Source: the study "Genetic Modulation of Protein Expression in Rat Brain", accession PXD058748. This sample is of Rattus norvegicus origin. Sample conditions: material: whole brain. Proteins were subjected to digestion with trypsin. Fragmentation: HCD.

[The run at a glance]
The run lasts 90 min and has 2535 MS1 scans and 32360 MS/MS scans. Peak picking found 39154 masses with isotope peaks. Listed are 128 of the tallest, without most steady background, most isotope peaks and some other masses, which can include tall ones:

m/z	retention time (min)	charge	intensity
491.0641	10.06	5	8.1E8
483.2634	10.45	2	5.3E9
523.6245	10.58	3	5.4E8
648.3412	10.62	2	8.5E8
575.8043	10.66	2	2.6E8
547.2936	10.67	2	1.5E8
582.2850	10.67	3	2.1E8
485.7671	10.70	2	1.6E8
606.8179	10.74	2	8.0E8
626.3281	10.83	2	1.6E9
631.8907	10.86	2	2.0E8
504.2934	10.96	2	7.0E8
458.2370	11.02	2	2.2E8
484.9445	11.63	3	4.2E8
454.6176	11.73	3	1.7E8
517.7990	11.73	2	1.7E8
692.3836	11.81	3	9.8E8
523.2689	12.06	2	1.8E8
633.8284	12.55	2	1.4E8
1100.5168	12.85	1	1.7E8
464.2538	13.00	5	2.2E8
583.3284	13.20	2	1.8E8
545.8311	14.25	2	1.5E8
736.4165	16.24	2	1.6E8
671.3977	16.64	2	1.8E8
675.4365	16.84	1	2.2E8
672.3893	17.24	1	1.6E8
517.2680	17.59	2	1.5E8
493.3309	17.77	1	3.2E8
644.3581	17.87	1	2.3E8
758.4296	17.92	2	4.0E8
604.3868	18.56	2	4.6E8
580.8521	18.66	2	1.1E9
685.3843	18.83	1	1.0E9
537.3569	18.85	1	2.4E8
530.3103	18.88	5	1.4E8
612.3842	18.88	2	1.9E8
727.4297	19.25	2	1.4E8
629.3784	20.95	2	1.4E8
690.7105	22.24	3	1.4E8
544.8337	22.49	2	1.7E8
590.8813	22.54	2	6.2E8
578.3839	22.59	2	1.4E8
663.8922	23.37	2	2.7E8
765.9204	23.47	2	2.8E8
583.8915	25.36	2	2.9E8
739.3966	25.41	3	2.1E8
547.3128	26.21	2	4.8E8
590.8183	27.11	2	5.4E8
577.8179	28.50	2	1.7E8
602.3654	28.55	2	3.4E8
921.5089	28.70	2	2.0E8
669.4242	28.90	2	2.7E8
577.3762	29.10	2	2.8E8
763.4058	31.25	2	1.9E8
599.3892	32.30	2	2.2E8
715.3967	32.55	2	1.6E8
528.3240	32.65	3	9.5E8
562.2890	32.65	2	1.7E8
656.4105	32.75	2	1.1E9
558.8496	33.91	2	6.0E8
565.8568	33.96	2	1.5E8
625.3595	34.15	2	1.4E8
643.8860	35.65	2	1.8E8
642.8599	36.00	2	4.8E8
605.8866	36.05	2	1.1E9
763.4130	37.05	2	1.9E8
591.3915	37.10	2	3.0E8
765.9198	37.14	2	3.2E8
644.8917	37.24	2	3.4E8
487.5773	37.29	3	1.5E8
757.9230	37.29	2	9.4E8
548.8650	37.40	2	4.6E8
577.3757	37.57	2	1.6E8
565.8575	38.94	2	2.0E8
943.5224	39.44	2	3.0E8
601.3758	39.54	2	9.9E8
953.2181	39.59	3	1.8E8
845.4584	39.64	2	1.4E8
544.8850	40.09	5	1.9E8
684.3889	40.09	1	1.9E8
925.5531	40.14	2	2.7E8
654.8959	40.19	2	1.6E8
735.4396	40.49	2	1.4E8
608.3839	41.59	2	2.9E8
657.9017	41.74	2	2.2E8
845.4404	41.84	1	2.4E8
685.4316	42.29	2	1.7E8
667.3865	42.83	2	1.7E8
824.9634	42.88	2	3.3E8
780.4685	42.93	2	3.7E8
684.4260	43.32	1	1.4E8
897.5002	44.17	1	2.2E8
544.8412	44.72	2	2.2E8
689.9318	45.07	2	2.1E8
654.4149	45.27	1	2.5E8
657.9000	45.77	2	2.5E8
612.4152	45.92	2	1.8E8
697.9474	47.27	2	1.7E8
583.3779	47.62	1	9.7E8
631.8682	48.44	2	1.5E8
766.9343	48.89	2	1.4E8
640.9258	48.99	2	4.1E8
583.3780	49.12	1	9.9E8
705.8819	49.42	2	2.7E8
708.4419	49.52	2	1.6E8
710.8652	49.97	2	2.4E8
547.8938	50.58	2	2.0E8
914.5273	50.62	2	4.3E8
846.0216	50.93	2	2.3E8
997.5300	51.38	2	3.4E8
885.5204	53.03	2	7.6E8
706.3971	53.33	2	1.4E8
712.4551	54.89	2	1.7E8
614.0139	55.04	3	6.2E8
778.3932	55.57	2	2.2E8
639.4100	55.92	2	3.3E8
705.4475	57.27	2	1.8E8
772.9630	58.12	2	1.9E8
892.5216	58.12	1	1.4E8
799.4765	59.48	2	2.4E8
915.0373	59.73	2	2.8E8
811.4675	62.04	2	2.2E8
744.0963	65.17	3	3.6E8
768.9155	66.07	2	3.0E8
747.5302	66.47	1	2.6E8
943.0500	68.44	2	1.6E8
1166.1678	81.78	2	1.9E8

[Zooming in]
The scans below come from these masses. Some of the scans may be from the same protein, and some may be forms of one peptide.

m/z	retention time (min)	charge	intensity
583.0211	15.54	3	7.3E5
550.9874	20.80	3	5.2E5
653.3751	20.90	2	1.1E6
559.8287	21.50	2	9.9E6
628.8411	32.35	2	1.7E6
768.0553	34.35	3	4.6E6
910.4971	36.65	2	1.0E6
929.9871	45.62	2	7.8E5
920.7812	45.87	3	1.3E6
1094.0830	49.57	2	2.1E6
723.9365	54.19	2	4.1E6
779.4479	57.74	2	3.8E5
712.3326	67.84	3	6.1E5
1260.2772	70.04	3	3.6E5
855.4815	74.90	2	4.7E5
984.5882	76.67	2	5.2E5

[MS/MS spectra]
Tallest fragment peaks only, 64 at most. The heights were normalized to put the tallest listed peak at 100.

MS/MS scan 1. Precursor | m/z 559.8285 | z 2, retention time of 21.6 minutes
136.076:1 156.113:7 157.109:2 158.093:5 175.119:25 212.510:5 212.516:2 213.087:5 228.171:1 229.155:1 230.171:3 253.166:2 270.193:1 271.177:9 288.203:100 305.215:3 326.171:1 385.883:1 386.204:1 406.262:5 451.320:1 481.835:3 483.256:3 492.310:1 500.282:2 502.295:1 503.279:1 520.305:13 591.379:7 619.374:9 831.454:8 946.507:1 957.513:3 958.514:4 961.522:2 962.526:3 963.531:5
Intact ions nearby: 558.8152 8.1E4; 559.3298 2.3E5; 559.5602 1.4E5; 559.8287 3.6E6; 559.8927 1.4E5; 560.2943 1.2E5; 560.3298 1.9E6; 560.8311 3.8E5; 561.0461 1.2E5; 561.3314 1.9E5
Sequence: [+304.2071]-TNVPDIR (prob. 0.98)
Protein: AMP deaminase 2 (Ampd2, Q02356)
Peak labels: 175.12 is y1, 288.20 is y2, 500.28 is y4, 406.26 is b1, 520.31 is b2, 619.37 is b3, 831.45 is b5, 157.11 is y1-H2O, 158.09 is y1-NH3, 270.19 is y2-H2O, 271.18 is y2-NH3, 386.20 is y3-NH3, 483.26 is y4-NH3, 502.30 is b2-H2O, 503.28 is b2-NH3, 492.31 is a2, 591.38 is a3, 213.09 is int. PD, 326.17 is int. PDI, 305.22 is whole tag

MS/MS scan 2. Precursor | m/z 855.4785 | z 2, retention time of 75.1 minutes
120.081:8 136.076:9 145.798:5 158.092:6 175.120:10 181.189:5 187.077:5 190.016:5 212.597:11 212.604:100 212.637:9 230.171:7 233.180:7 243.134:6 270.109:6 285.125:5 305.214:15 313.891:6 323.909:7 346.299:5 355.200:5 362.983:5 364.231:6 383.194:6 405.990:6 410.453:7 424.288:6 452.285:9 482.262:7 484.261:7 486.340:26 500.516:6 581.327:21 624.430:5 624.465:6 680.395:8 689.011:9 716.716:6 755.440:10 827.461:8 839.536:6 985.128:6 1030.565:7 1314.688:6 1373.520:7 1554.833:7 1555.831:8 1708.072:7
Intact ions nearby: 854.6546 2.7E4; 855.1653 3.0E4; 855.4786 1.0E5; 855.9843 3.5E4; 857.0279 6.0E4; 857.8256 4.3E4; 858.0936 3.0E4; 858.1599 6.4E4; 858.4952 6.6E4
Sequence: [+304.2071]-FEVFQPGDLVVR (prob. 0.99)
Protein: Potassium/sodium hyperpolarization-activated cyclic nucleotide-gated channel 3 (Hcn3, Q9JKA8)
Peak labels: 175.12 is y1, 486.34 is y4, 755.44 is y7, 1030.57 is y9, 452.29 is b1, 581.33 is b2, 680.40 is b3, 827.46 is b4, 158.09 is y1-NH3, 424.29 is a1, 270.11 is int. PGD, 383.19 is int. PGDL, 482.26 is int. PGDLV, 120.08 is immonium F, 305.21 is whole tag

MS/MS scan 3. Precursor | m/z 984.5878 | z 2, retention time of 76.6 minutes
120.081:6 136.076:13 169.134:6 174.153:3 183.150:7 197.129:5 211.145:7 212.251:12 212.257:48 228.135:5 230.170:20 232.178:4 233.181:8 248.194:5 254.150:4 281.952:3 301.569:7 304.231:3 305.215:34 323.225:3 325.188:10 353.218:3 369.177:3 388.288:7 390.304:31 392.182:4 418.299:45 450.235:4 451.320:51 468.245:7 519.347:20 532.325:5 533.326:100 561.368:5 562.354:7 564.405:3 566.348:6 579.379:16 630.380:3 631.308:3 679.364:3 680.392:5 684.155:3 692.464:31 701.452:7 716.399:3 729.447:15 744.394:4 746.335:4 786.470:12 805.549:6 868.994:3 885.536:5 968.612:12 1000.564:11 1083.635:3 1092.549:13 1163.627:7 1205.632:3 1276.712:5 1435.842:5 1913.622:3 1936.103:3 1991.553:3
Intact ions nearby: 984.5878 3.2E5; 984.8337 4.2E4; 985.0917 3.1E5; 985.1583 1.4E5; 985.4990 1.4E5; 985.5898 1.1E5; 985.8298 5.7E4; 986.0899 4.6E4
Sequence: [+304.2071]-IDPVGVDYILQK[+304.2071] (prob. 0.99)
Protein: Bridge-like lipid transfer protein family member 1 (Bltp1, F1LVK0)
Peak labels: 451.32 is y1, 579.38 is y2, 692.46 is y3, 805.55 is y4, 968.61 is y5, 1083.64 is y6, 1435.84 is y10, 418.30 is b1, 533.33 is b2, 630.38 is b3, 729.45 is b4, 786.47 is b5, 885.54 is b6, 1000.56 is b7, 1163.63 is b8, 1276.71 is b9, 561.37 is y2-H2O, 562.35 is y2-NH3, 390.30 is a1, 701.45 is a4, 169.13 is int. PV-CO, 197.13 is int. PV, 254.15 is int. PVG, 353.22 is int. PVGV, 369.18 is int. DPVG, 392.18 is int. DYI, 468.25 is int. PVGVD, 631.31 is int. PVGVDY, 136.08 is immonium Y, 305.22 is whole tag

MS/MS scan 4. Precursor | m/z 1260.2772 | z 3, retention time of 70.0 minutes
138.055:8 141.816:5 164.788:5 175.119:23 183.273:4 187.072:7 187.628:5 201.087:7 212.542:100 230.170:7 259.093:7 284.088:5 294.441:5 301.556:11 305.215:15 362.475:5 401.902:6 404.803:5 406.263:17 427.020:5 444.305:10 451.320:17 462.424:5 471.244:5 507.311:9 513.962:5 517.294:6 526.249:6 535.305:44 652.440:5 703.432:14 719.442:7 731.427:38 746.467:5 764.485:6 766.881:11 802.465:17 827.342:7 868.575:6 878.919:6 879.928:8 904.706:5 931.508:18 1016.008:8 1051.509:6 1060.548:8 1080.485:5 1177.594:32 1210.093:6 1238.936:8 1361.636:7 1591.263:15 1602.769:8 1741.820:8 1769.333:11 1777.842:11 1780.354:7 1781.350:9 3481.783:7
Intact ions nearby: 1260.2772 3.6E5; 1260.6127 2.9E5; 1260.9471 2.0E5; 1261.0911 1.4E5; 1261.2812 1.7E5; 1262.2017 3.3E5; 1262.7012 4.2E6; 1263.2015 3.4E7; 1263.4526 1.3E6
Sequence: [+304.2071]-TEPVAEEGEDAVAM[+15.9949]LSAPETLTEEEQEELRR (prob. 0.90)
Protein: Tumor protein D52 (Tpd52, A0A8I6A6K8)
Peak labels: 175.12 is y1, 444.31 is y3, 766.88 is y12 2+, 879.93 is y14 2+, 406.26 is b1, 535.31 is b2, 731.43 is b4, 802.47 is b5, 931.51 is b6, 1060.55 is b7, 1361.64 is b10, 1602.77 is b13, 471.24 is y7-H2O 2+, 1741.82 is y14-NH3, 517.29 is b2-H2O, 507.31 is a2, 703.43 is a4, 526.25 is int. PVAEE, 305.22 is whole tag

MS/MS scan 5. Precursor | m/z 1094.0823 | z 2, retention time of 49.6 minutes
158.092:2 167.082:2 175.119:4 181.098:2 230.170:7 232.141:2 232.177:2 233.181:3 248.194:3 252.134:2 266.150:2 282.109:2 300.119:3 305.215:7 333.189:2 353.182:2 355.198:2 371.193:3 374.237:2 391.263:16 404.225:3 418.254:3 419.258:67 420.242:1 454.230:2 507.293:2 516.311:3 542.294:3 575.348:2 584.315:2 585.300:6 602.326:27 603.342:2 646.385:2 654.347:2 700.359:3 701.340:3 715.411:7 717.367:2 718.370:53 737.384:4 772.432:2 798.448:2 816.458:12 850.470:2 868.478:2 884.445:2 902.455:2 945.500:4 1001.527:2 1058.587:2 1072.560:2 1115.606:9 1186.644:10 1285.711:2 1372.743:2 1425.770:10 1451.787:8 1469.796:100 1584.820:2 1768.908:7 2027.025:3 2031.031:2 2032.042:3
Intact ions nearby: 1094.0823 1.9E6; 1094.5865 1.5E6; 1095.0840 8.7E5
Sequence: [+304.2071]-NPSDPSVAGLETIPTATGR (prob. 0.99)
Protein: Delta(14)-sterol reductase TM7SF2 (Tm7sf2, A6HZC6)
Peak labels: 175.12 is y1, 232.14 is y2, 333.19 is y3, 404.23 is y4, 602.33 is y6, 715.41 is y7, 816.46 is y8, 945.50 is y9, 1058.59 is y10, 1115.61 is y11, 1186.64 is y12, 1285.71 is y13, 1372.74 is y14, 1469.80 is y15, 1584.82 is y16, 1768.91 is y18, 419.26 is b1, 516.31 is b2, 603.34 is b3, 718.37 is b4, 902.46 is b6, 1001.53 is b7, 1072.56 is b8, 158.09 is y1-NH3, 584.32 is y6-H2O, 585.30 is y6-NH3, 798.45 is y8-H2O, 1451.79 is y15-H2O, 700.36 is b4-H2O, 701.34 is b4-NH3, 884.45 is b6-H2O, 391.26 is a1, 575.35 is a3, 282.11 is int. PSD-H2O, 300.12 is int. PSD, 355.20 is int. PSVA, 371.19 is int. AGLE, 305.22 is whole tag

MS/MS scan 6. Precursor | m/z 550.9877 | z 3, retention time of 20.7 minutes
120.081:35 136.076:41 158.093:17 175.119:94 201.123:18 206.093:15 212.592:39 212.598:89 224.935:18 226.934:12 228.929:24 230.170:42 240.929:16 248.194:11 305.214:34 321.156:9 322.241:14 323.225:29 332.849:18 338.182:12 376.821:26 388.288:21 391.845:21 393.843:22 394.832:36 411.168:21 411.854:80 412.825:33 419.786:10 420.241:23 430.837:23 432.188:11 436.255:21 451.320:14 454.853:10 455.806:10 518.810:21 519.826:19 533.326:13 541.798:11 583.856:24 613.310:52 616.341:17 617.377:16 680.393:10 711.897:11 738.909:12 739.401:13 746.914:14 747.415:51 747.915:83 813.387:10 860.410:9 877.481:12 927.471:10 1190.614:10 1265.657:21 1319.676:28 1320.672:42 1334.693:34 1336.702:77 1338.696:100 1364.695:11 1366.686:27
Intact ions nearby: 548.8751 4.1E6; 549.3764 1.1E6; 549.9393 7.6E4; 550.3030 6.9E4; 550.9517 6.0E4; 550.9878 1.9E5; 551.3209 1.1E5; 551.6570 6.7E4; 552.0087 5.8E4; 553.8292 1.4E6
Sequence: [+304.2071]-TK[+304.2071]AEQFYR (prob. 0.80)
Protein: 2-oxoglutarate dehydrogenase-like, mitochondrial (Ogdhl, D3ZQD3), if the peptide is right
Peak labels: 175.12 is y1, 338.18 is y2, 613.31 is y4, 813.39 is y6, 419.79 is b2 2+, 519.83 is b4 2+, 583.86 is b5 2+, 158.09 is y1-NH3, 321.16 is y2-NH3, 120.08 is immonium F, 136.08 is immonium Y, 305.21 is whole tag

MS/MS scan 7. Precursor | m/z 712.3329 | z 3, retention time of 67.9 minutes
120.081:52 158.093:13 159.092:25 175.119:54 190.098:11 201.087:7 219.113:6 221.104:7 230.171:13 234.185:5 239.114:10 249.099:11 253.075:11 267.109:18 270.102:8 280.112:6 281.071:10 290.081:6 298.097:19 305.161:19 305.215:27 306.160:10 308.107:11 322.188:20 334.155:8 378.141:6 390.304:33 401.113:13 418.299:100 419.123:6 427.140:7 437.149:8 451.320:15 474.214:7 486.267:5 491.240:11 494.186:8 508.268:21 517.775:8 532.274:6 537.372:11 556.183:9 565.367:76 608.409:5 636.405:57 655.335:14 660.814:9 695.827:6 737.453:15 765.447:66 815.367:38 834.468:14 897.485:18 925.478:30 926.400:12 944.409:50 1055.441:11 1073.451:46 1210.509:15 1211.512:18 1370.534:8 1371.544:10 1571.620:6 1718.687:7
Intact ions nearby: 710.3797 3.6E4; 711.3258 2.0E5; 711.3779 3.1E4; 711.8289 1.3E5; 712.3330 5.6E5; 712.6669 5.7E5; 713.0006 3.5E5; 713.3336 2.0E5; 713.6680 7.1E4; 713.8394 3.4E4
Sequence: [+304.2071]-LFAEC[+57.0215]HEEC[+57.0215]FWFR (prob. 0.99)
Protein: OCIA domain-containing protein 1 (Ociad1, Q5XIG4)
Peak labels: 175.12 is y1, 322.19 is y2, 508.27 is y3, 655.34 is y4, 815.37 is y5, 944.41 is y6, 1073.45 is y7, 1210.51 is y8, 1370.53 is y9, 418.30 is b1, 565.37 is b2, 636.41 is b3, 765.45 is b4, 925.48 is b5, 660.81 is b8 2+, 158.09 is y1-NH3, 305.16 is y2-NH3, 491.24 is y3-NH3, 926.40 is y6-H2O, 1055.44 is y7-H2O, 390.30 is a1, 537.37 is a2, 608.41 is a3, 737.45 is a4, 897.49 is a5, 201.09 is int. AE, 219.11 is int. FA, 239.11 is int. HE-CO, 249.10 is int. HE-H2O, 267.11 is int. HE, 270.10 is int. C[+57.0215]H-CO, 280.11 is int. C[+57.0215]F-CO, 290.08 is int. EC[+57.0215], 298.10 is int. C[+57.0215]H, 306.16 is int. FW-CO, 308.11 is int. C[+57.0215]F, 334.16 is int. FW, 401.11 is int. EEC[+57.0215]-H2O, 419.12 is int. EEC[+57.0215], 427.14 is int. EC[+57.0215]H, 437.15 is int. EC[+57.0215]F, 494.19 is int. C[+57.0215]FW, 556.18 is int. EC[+57.0215]HE, 120.08 is immonium F, 159.09 is immonium W, 305.22 is whole tag, 1211.51 is y8 iso1, 1371.54 is y9 iso1

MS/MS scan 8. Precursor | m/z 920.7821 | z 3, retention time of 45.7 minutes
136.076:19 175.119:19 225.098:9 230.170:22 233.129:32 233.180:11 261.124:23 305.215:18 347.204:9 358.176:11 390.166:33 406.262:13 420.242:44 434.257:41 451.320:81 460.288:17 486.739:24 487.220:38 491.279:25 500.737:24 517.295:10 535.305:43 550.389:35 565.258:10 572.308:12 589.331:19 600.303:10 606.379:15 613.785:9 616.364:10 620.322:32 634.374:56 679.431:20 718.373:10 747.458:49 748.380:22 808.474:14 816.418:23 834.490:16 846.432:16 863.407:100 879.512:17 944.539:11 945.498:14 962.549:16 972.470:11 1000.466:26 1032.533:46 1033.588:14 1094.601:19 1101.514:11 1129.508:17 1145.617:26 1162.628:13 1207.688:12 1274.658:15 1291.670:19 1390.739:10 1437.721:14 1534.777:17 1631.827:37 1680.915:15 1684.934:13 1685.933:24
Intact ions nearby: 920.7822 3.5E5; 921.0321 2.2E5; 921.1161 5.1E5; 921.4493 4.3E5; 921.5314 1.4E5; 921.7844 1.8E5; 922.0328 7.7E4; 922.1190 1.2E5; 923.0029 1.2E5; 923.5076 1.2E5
Sequence: [+304.2071]-DAEQDHEPPYEISVQEEITAR (prob. 0.99)
Protein: 4'-phosphopantetheine phosphatase (Pank4, G3V7T3)
Peak labels: 175.12 is y1, 347.20 is y3, 460.29 is y4, 589.33 is y5, 718.37 is y6, 846.43 is y7, 945.50 is y8, 1032.53 is y9, 1145.62 is y10, 1274.66 is y11, 1437.72 is y12, 1534.78 is y13, 1631.83 is y14, 816.42 is y14 2+, 420.24 is b1, 491.28 is b2, 620.32 is b3, 748.38 is b4, 863.41 is b5, 1000.47 is b6, 500.74 is b6 2+, 1129.51 is b7, 565.26 is b7 2+, 613.79 is b8 2+, 572.31 is y5-NH3, 972.47 is a6, 1101.51 is a7, 233.13 is int. PY-CO, 261.12 is int. PY, 358.18 is int. PPY, 390.17 is int. PYE, 487.22 is int. EPPY, 600.30 is int. PPYEI, 136.08 is immonium Y, 305.22 is whole tag
Probable co-eluting peptide: [+304.2071]-ETVLSQAEEVK[+304.2071]/2 at m/z 921.03, with 451.32 is y1, 535.31 is b2, 550.39 is y2, 634.37 is b3, 679.43 is y3, 747.46 is b4, 808.47 is y4, 834.49 is b5, 879.51 is y5, 962.55 is b6, 1033.59 is b7, 1094.60 is y7, 1162.63 is b8, 1207.69 is y8, 1291.67 is b9, 1390.74 is b10

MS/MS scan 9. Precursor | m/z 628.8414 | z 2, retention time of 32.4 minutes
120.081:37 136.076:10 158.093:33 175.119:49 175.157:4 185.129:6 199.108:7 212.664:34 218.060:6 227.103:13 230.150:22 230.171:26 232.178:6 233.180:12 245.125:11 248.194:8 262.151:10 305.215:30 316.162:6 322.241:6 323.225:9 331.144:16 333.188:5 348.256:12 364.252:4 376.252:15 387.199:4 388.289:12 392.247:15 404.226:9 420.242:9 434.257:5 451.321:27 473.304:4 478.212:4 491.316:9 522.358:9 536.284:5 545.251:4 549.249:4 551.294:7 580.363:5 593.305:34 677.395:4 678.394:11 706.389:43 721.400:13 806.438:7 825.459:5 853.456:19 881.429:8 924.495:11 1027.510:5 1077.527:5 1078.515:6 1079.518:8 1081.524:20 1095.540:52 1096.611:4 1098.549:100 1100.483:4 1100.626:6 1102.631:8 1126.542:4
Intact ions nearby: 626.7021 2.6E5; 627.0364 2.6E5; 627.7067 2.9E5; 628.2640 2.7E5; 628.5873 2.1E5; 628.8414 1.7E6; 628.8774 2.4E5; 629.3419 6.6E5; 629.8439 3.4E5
Sequence: [+304.2071]-AC[+57.0215]GLFAASR (prob. 0.99)
Protein: aldose reductase (rCG_27939, A6IEL9)
Peak labels: 175.12 is y1, 262.15 is y2, 333.19 is y3, 404.23 is y4, 551.29 is y5, 721.40 is y7, 881.43 is y8, 376.25 is b1, 536.28 is b2, 593.31 is b3, 706.39 is b4, 853.46 is b5, 924.50 is b6, 158.09 is y1-NH3, 245.13 is y2-NH3, 316.16 is y3-NH3, 387.20 is y4-NH3, 348.26 is a1, 678.39 is a4, 825.46 is a5, 331.14 is int. C[+57.0215]GL, 478.21 is int. C[+57.0215]GLF, 120.08 is immonium F, 305.22 is whole tag

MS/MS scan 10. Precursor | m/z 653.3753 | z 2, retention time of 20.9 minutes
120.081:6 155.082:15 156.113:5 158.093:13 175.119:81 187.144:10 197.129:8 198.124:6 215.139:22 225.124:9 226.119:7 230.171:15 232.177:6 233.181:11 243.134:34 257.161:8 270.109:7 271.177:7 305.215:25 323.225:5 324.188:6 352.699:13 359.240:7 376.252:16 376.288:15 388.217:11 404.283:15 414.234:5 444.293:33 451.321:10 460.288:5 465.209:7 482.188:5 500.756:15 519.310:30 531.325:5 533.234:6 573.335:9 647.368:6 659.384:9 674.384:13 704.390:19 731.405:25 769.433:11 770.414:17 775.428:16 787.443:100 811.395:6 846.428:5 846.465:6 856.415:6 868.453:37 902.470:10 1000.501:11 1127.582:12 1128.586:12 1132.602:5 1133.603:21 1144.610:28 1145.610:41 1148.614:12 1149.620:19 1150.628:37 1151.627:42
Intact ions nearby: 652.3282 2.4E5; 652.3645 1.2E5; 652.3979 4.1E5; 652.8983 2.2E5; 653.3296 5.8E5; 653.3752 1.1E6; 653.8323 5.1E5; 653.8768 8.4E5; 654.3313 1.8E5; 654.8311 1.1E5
Sequence: [+304.2071]-VDQGAATALR (prob. 0.99)
Protein: Golgin subfamily A member 5 (Golga5, Q3ZU82)
Peak labels: 175.12 is y1, 359.24 is y3, 460.29 is y4, 531.33 is y5, 659.38 is y7, 787.44 is y8, 902.47 is y9, 404.28 is b1, 519.31 is b2, 647.37 is b3, 704.39 is b4, 775.43 is b5, 846.47 is b6, 158.09 is y1-NH3, 271.18 is y2-NH3, 257.16 is y5-H2O 2+, 769.43 is y8-H2O, 770.41 is y8-NH3, 376.29 is a1, 305.22 is whole tag

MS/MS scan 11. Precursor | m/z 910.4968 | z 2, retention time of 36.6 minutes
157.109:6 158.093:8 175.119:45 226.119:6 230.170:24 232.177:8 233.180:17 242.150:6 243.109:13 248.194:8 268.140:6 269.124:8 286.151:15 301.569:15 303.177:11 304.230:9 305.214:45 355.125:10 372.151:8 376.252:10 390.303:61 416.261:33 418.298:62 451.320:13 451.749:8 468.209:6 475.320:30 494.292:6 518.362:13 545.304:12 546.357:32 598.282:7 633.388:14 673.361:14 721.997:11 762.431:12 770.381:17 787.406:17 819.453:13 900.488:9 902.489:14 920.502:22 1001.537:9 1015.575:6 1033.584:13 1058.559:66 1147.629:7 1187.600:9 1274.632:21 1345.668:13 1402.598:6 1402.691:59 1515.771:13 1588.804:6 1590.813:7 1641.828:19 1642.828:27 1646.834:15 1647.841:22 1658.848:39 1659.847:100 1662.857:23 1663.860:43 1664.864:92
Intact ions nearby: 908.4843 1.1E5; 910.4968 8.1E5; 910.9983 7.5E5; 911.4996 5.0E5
Sequence: [+304.2071]-LGASEGTINQEIQR (prob. 0.99)
Protein: Bridge-like lipid transfer protein family member 1 (Bltp1, F1LVK0)
Peak labels: 175.12 is y1, 303.18 is y2, 416.26 is y3, 545.30 is y4, 673.36 is y5, 787.41 is y6, 900.49 is y7, 1001.54 is y8, 1058.56 is y9, 1187.60 is y10, 1274.63 is y11, 1345.67 is y12, 1402.69 is y13, 418.30 is b1, 475.32 is b2, 546.36 is b3, 633.39 is b4, 762.43 is b5, 819.45 is b6, 920.50 is b7, 1033.58 is b8, 1147.63 is b9, 157.11 is y1-H2O, 158.09 is y1-NH3, 286.15 is y2-NH3, 770.38 is y6-NH3, 902.49 is b7-H2O, 1015.58 is b8-H2O, 390.30 is a1, 518.36 is a3, 242.15 is int. IQ, 243.11 is int. NQ, 372.15 is int. NQE, 305.21 is whole tag

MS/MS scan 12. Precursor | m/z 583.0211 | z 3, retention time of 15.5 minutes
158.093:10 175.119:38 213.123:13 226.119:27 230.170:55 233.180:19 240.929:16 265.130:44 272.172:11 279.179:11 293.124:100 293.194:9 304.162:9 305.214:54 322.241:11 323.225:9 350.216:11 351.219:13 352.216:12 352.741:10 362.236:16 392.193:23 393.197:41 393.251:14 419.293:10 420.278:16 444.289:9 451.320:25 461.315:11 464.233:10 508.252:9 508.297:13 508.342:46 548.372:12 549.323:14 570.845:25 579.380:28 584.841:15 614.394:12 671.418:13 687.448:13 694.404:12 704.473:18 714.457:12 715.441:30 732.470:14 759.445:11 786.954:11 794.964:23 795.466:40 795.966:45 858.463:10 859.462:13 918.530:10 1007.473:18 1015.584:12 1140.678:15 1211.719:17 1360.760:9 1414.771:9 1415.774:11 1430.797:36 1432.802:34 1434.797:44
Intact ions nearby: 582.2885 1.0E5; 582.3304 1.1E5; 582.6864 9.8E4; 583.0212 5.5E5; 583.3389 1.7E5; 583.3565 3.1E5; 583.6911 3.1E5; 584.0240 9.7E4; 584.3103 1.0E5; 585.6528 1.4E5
Sequence: [+304.2071]-RLGTPPGGGAAGK[+304.2071] (prob. 0.99)
Protein: Potassium/sodium hyperpolarization-activated cyclic nucleotide-gated channel 1 (Hcn1, Q9JKB0)
Peak labels: 451.32 is y1, 508.34 is y2, 579.38 is y3, 918.53 is y8, 1015.58 is y9, 508.30 is y9 2+, 461.32 is b1, 732.47 is b4, 549.32 is b9 2+, 584.84 is b10 2+, 614.39 is b3-NH3, 714.46 is b4-H2O, 715.44 is b4-NH3, 704.47 is a4, 305.21 is whole tag

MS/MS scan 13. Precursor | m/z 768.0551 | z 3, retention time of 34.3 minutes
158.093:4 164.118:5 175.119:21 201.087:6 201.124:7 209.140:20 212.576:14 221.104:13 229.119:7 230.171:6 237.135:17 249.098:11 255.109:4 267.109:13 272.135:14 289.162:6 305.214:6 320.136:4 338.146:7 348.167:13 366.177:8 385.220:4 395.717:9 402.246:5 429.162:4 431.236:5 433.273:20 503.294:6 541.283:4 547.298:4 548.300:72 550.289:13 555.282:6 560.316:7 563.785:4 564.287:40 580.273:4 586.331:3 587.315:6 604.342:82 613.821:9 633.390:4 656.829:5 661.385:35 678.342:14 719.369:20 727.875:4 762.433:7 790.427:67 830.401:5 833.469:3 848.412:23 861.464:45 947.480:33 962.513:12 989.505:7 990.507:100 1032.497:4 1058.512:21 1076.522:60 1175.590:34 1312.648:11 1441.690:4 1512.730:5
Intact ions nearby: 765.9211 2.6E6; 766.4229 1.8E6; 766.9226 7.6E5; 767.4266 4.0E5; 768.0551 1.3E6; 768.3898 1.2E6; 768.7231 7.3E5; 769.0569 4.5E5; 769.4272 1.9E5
Sequence: [+304.2071]-QDLEAEHVEVEDTTLNR (prob. 0.99)
Protein: BolA-like protein 2 (Bola2, D4A9P7)
Peak labels: 175.12 is y1, 289.16 is y2, 402.25 is y3, 503.29 is y4, 604.34 is y5, 719.37 is y6, 848.41 is y7, 947.48 is y8, 1076.52 is y9, 1175.59 is y10, 1312.65 is y11, 656.83 is y11 2+, 1441.69 is y12, 1512.73 is y13, 433.27 is b1, 548.30 is b2, 661.39 is b3, 790.43 is b4, 861.46 is b5, 990.51 is b6, 564.29 is b7 2+, 613.82 is b8 2+, 678.34 is b9 2+, 727.88 is b10 2+, 158.09 is y1-NH3, 272.14 is y2-NH3, 385.22 is y3-NH3, 586.33 is y5-H2O, 587.32 is y5-NH3, 830.40 is y7-H2O, 1058.51 is y9-H2O, 555.28 is b7-H2O 2+, 633.39 is a3, 762.43 is a4, 833.47 is a5, 962.51 is a6, 201.09 is int. EA, 201.12 is int. DL-CO, 209.14 is int. HV-CO, 229.12 is int. DL, 237.14 is int. HV, 249.10 is int. EH-H2O, 267.11 is int. EH, 320.14 is int. AEH-H2O, 338.15 is int. AEH, 348.17 is int. EHV-H2O, 366.18 is int. EHV, 305.21 is whole tag

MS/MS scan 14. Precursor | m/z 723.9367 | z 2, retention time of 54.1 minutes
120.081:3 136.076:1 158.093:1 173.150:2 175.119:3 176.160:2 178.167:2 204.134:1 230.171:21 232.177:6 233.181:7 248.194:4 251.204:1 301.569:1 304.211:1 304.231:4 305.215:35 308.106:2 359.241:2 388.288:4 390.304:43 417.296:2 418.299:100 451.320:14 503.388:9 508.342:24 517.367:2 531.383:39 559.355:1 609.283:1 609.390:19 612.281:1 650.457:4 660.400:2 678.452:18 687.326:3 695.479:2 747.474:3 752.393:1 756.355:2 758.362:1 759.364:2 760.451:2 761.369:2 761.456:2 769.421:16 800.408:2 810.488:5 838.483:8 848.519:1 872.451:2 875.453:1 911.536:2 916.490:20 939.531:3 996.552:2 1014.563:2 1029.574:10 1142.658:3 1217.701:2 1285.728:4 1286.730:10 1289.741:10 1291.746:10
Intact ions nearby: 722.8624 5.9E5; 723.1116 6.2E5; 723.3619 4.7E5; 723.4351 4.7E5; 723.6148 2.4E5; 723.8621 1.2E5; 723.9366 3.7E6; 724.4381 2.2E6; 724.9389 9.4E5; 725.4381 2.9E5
Sequence: [+304.2071]-LIFC[+57.0215]TGK[+304.2071] (prob. 0.50) / [+304.2071]-LLFC[+57.0215]TGK[+304.2071] (prob. 0.50)
Leucine and isoleucine cannot be told apart here.
Protein: 2-oxoglutarate dehydrogenase-like, mitochondrial (Ogdhl, D3ZQD3) (or a close relative)
Peak labels (first sequence): 451.32 is y1, 508.34 is y2, 609.39 is y3, 769.42 is y4, 916.49 is y5, 1029.57 is y6, 418.30 is b1, 531.38 is b2, 678.45 is b3, 838.48 is b4, 939.53 is b5, 996.55 is b6, 752.39 is y4-NH3, 390.30 is a1, 503.39 is a2, 650.46 is a3, 810.49 is a4, 911.54 is a5, 308.11 is int. FC[+57.0215], 120.08 is immonium F, 305.22 is whole tag

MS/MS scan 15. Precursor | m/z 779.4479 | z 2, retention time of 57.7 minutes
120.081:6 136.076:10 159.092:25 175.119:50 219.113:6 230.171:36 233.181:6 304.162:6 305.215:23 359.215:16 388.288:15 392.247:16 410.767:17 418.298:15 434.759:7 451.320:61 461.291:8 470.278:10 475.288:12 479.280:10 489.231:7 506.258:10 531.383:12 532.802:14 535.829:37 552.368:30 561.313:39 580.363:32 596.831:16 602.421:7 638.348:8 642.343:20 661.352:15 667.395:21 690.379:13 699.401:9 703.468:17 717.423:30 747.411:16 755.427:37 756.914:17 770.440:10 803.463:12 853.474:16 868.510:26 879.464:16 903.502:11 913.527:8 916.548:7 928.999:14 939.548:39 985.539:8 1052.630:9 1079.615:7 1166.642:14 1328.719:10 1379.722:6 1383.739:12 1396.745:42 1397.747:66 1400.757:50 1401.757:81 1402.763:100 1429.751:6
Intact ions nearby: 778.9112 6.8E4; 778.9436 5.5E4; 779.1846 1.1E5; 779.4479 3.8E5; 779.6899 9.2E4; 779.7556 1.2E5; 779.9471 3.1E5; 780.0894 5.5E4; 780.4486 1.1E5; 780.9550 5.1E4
Sequence: [+304.2071]-SSYLLAITTER (prob. 0.99)
Protein: Rho GTPase activating protein 23 (Arhgap23, F1M2D4)
Peak labels: 175.12 is y1, 304.16 is y2, 506.26 is y4, 690.38 is y6, 803.46 is y7, 916.55 is y8, 1079.62 is y9, 1166.64 is y10, 392.25 is b1, 479.28 is b2, 642.34 is b3, 755.43 is b4, 868.51 is b5, 939.55 is b6, 1052.63 is b7, 489.23 is y4-NH3, 770.44 is parent-H2O 2+, 136.08 is immonium Y, 305.22 is whole tag

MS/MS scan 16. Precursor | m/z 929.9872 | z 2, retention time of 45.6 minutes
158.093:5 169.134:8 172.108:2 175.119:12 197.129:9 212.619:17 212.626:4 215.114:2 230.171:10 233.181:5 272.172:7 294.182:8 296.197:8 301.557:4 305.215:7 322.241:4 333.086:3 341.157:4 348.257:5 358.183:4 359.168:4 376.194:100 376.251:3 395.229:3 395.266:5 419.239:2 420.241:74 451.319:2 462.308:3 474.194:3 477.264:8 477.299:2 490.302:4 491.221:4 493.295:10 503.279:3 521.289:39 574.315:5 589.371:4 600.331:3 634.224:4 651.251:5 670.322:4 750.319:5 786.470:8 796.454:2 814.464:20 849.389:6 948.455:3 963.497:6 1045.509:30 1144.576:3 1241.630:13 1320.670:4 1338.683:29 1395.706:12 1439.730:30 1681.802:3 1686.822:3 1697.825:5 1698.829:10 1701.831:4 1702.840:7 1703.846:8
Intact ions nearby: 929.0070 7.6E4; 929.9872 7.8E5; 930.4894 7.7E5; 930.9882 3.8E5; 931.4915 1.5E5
Sequence: [+304.2071]-DTPPVPVVVC[+57.0215]DGSGR (prob. 0.99)
Protein: Transient receptor potential cation channel subfamily M member 3 (Trpm3, A0A8I6ALW5)
Peak labels: 175.12 is y1, 376.19 is y4, 491.22 is y5, 651.25 is y6, 750.32 is y7, 849.39 is y8, 948.46 is y9, 1045.51 is y10, 1144.58 is y11, 1241.63 is y12, 1338.68 is y13, 1439.73 is y14, 420.24 is b1, 521.29 is b2, 814.46 is b5, 158.09 is y1-NH3, 215.11 is y2-NH3, 358.18 is y4-H2O, 359.17 is y4-NH3, 474.19 is y5-NH3, 634.22 is y6-NH3, 1320.67 is y13-H2O, 503.28 is b2-H2O, 600.33 is b3-H2O, 796.45 is b5-H2O, 493.30 is a2, 786.47 is a5, 169.13 is int. PV-CO, 197.13 is int. PV, 294.18 is int. PPV, 296.20 is int. VPV, 333.09 is int. C[+57.0215]DG, 395.23 is int. TPPV, 395.27 is int. VPVV, 490.30 is int. PPVPV, 589.37 is int. PPVPVV, 670.32 is int. PVVVC[+57.0215]D, 305.22 is whole tag

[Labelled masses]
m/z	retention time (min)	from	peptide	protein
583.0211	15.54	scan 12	[+304.2071]-RLGTPPGGGAAGK[+304.2071]	Hcn1
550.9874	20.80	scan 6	[+304.2071]-TK[+304.2071]AEQFYR (uncertain)	Ogdhl, if the peptide is right
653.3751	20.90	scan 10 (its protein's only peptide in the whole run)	[+304.2071]-VDQGAATALR	Golga5 (rests on one peptide)
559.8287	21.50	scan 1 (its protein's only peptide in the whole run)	[+304.2071]-TNVPDIR	Ampd2 (rests on one peptide)
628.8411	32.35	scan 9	[+304.2071]-AC[+57.0215]GLFAASR	aldose reductase (A6IEL9)
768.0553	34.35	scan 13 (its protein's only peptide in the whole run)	[+304.2071]-QDLEAEHVEVEDTTLNR	Bola2 (rests on one peptide)
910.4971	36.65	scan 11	[+304.2071]-LGASEGTINQEIQR	Bltp1
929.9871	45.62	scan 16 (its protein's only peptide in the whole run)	[+304.2071]-DTPPVPVVVC[+57.0215]DGSGR	Trpm3 (rests on one peptide)
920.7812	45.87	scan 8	[+304.2071]-DAEQDHEPPYEISVQEEITAR	Pank4
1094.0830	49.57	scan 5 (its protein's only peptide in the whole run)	[+304.2071]-NPSDPSVAGLETIPTATGR	Tm7sf2 (rests on one peptide)
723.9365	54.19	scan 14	[+304.2071]-LIFC[+57.0215]TGK[+304.2071] (I or L uncertain)	Ogdhl (or a close relative)
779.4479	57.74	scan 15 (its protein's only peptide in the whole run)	[+304.2071]-SSYLLAITTER	Arhgap23 (rests on one peptide)
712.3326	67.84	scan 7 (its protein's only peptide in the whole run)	[+304.2071]-LFAEC[+57.0215]HEEC[+57.0215]FWFR	Ociad1 (rests on one peptide)
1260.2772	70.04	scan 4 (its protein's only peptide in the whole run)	[+304.2071]-TEPVAEEGEDAVAM[+15.9949]LSAPETLTEEEQEELRR	Tpd52 (rests on one peptide)
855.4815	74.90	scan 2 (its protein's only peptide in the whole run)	[+304.2071]-FEVFQPGDLVVR	Hcn3 (rests on one peptide)
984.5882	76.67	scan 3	[+304.2071]-IDPVGVDYILQK[+304.2071]	Bltp1

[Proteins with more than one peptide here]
- Scans 3 and 11: 2 peptides of Bridge-like lipid transfer protein family member 1 (Bltp1, F1LVK0). These scans cover residues 3609-3622 and 4980-4991 of its 5042 residues.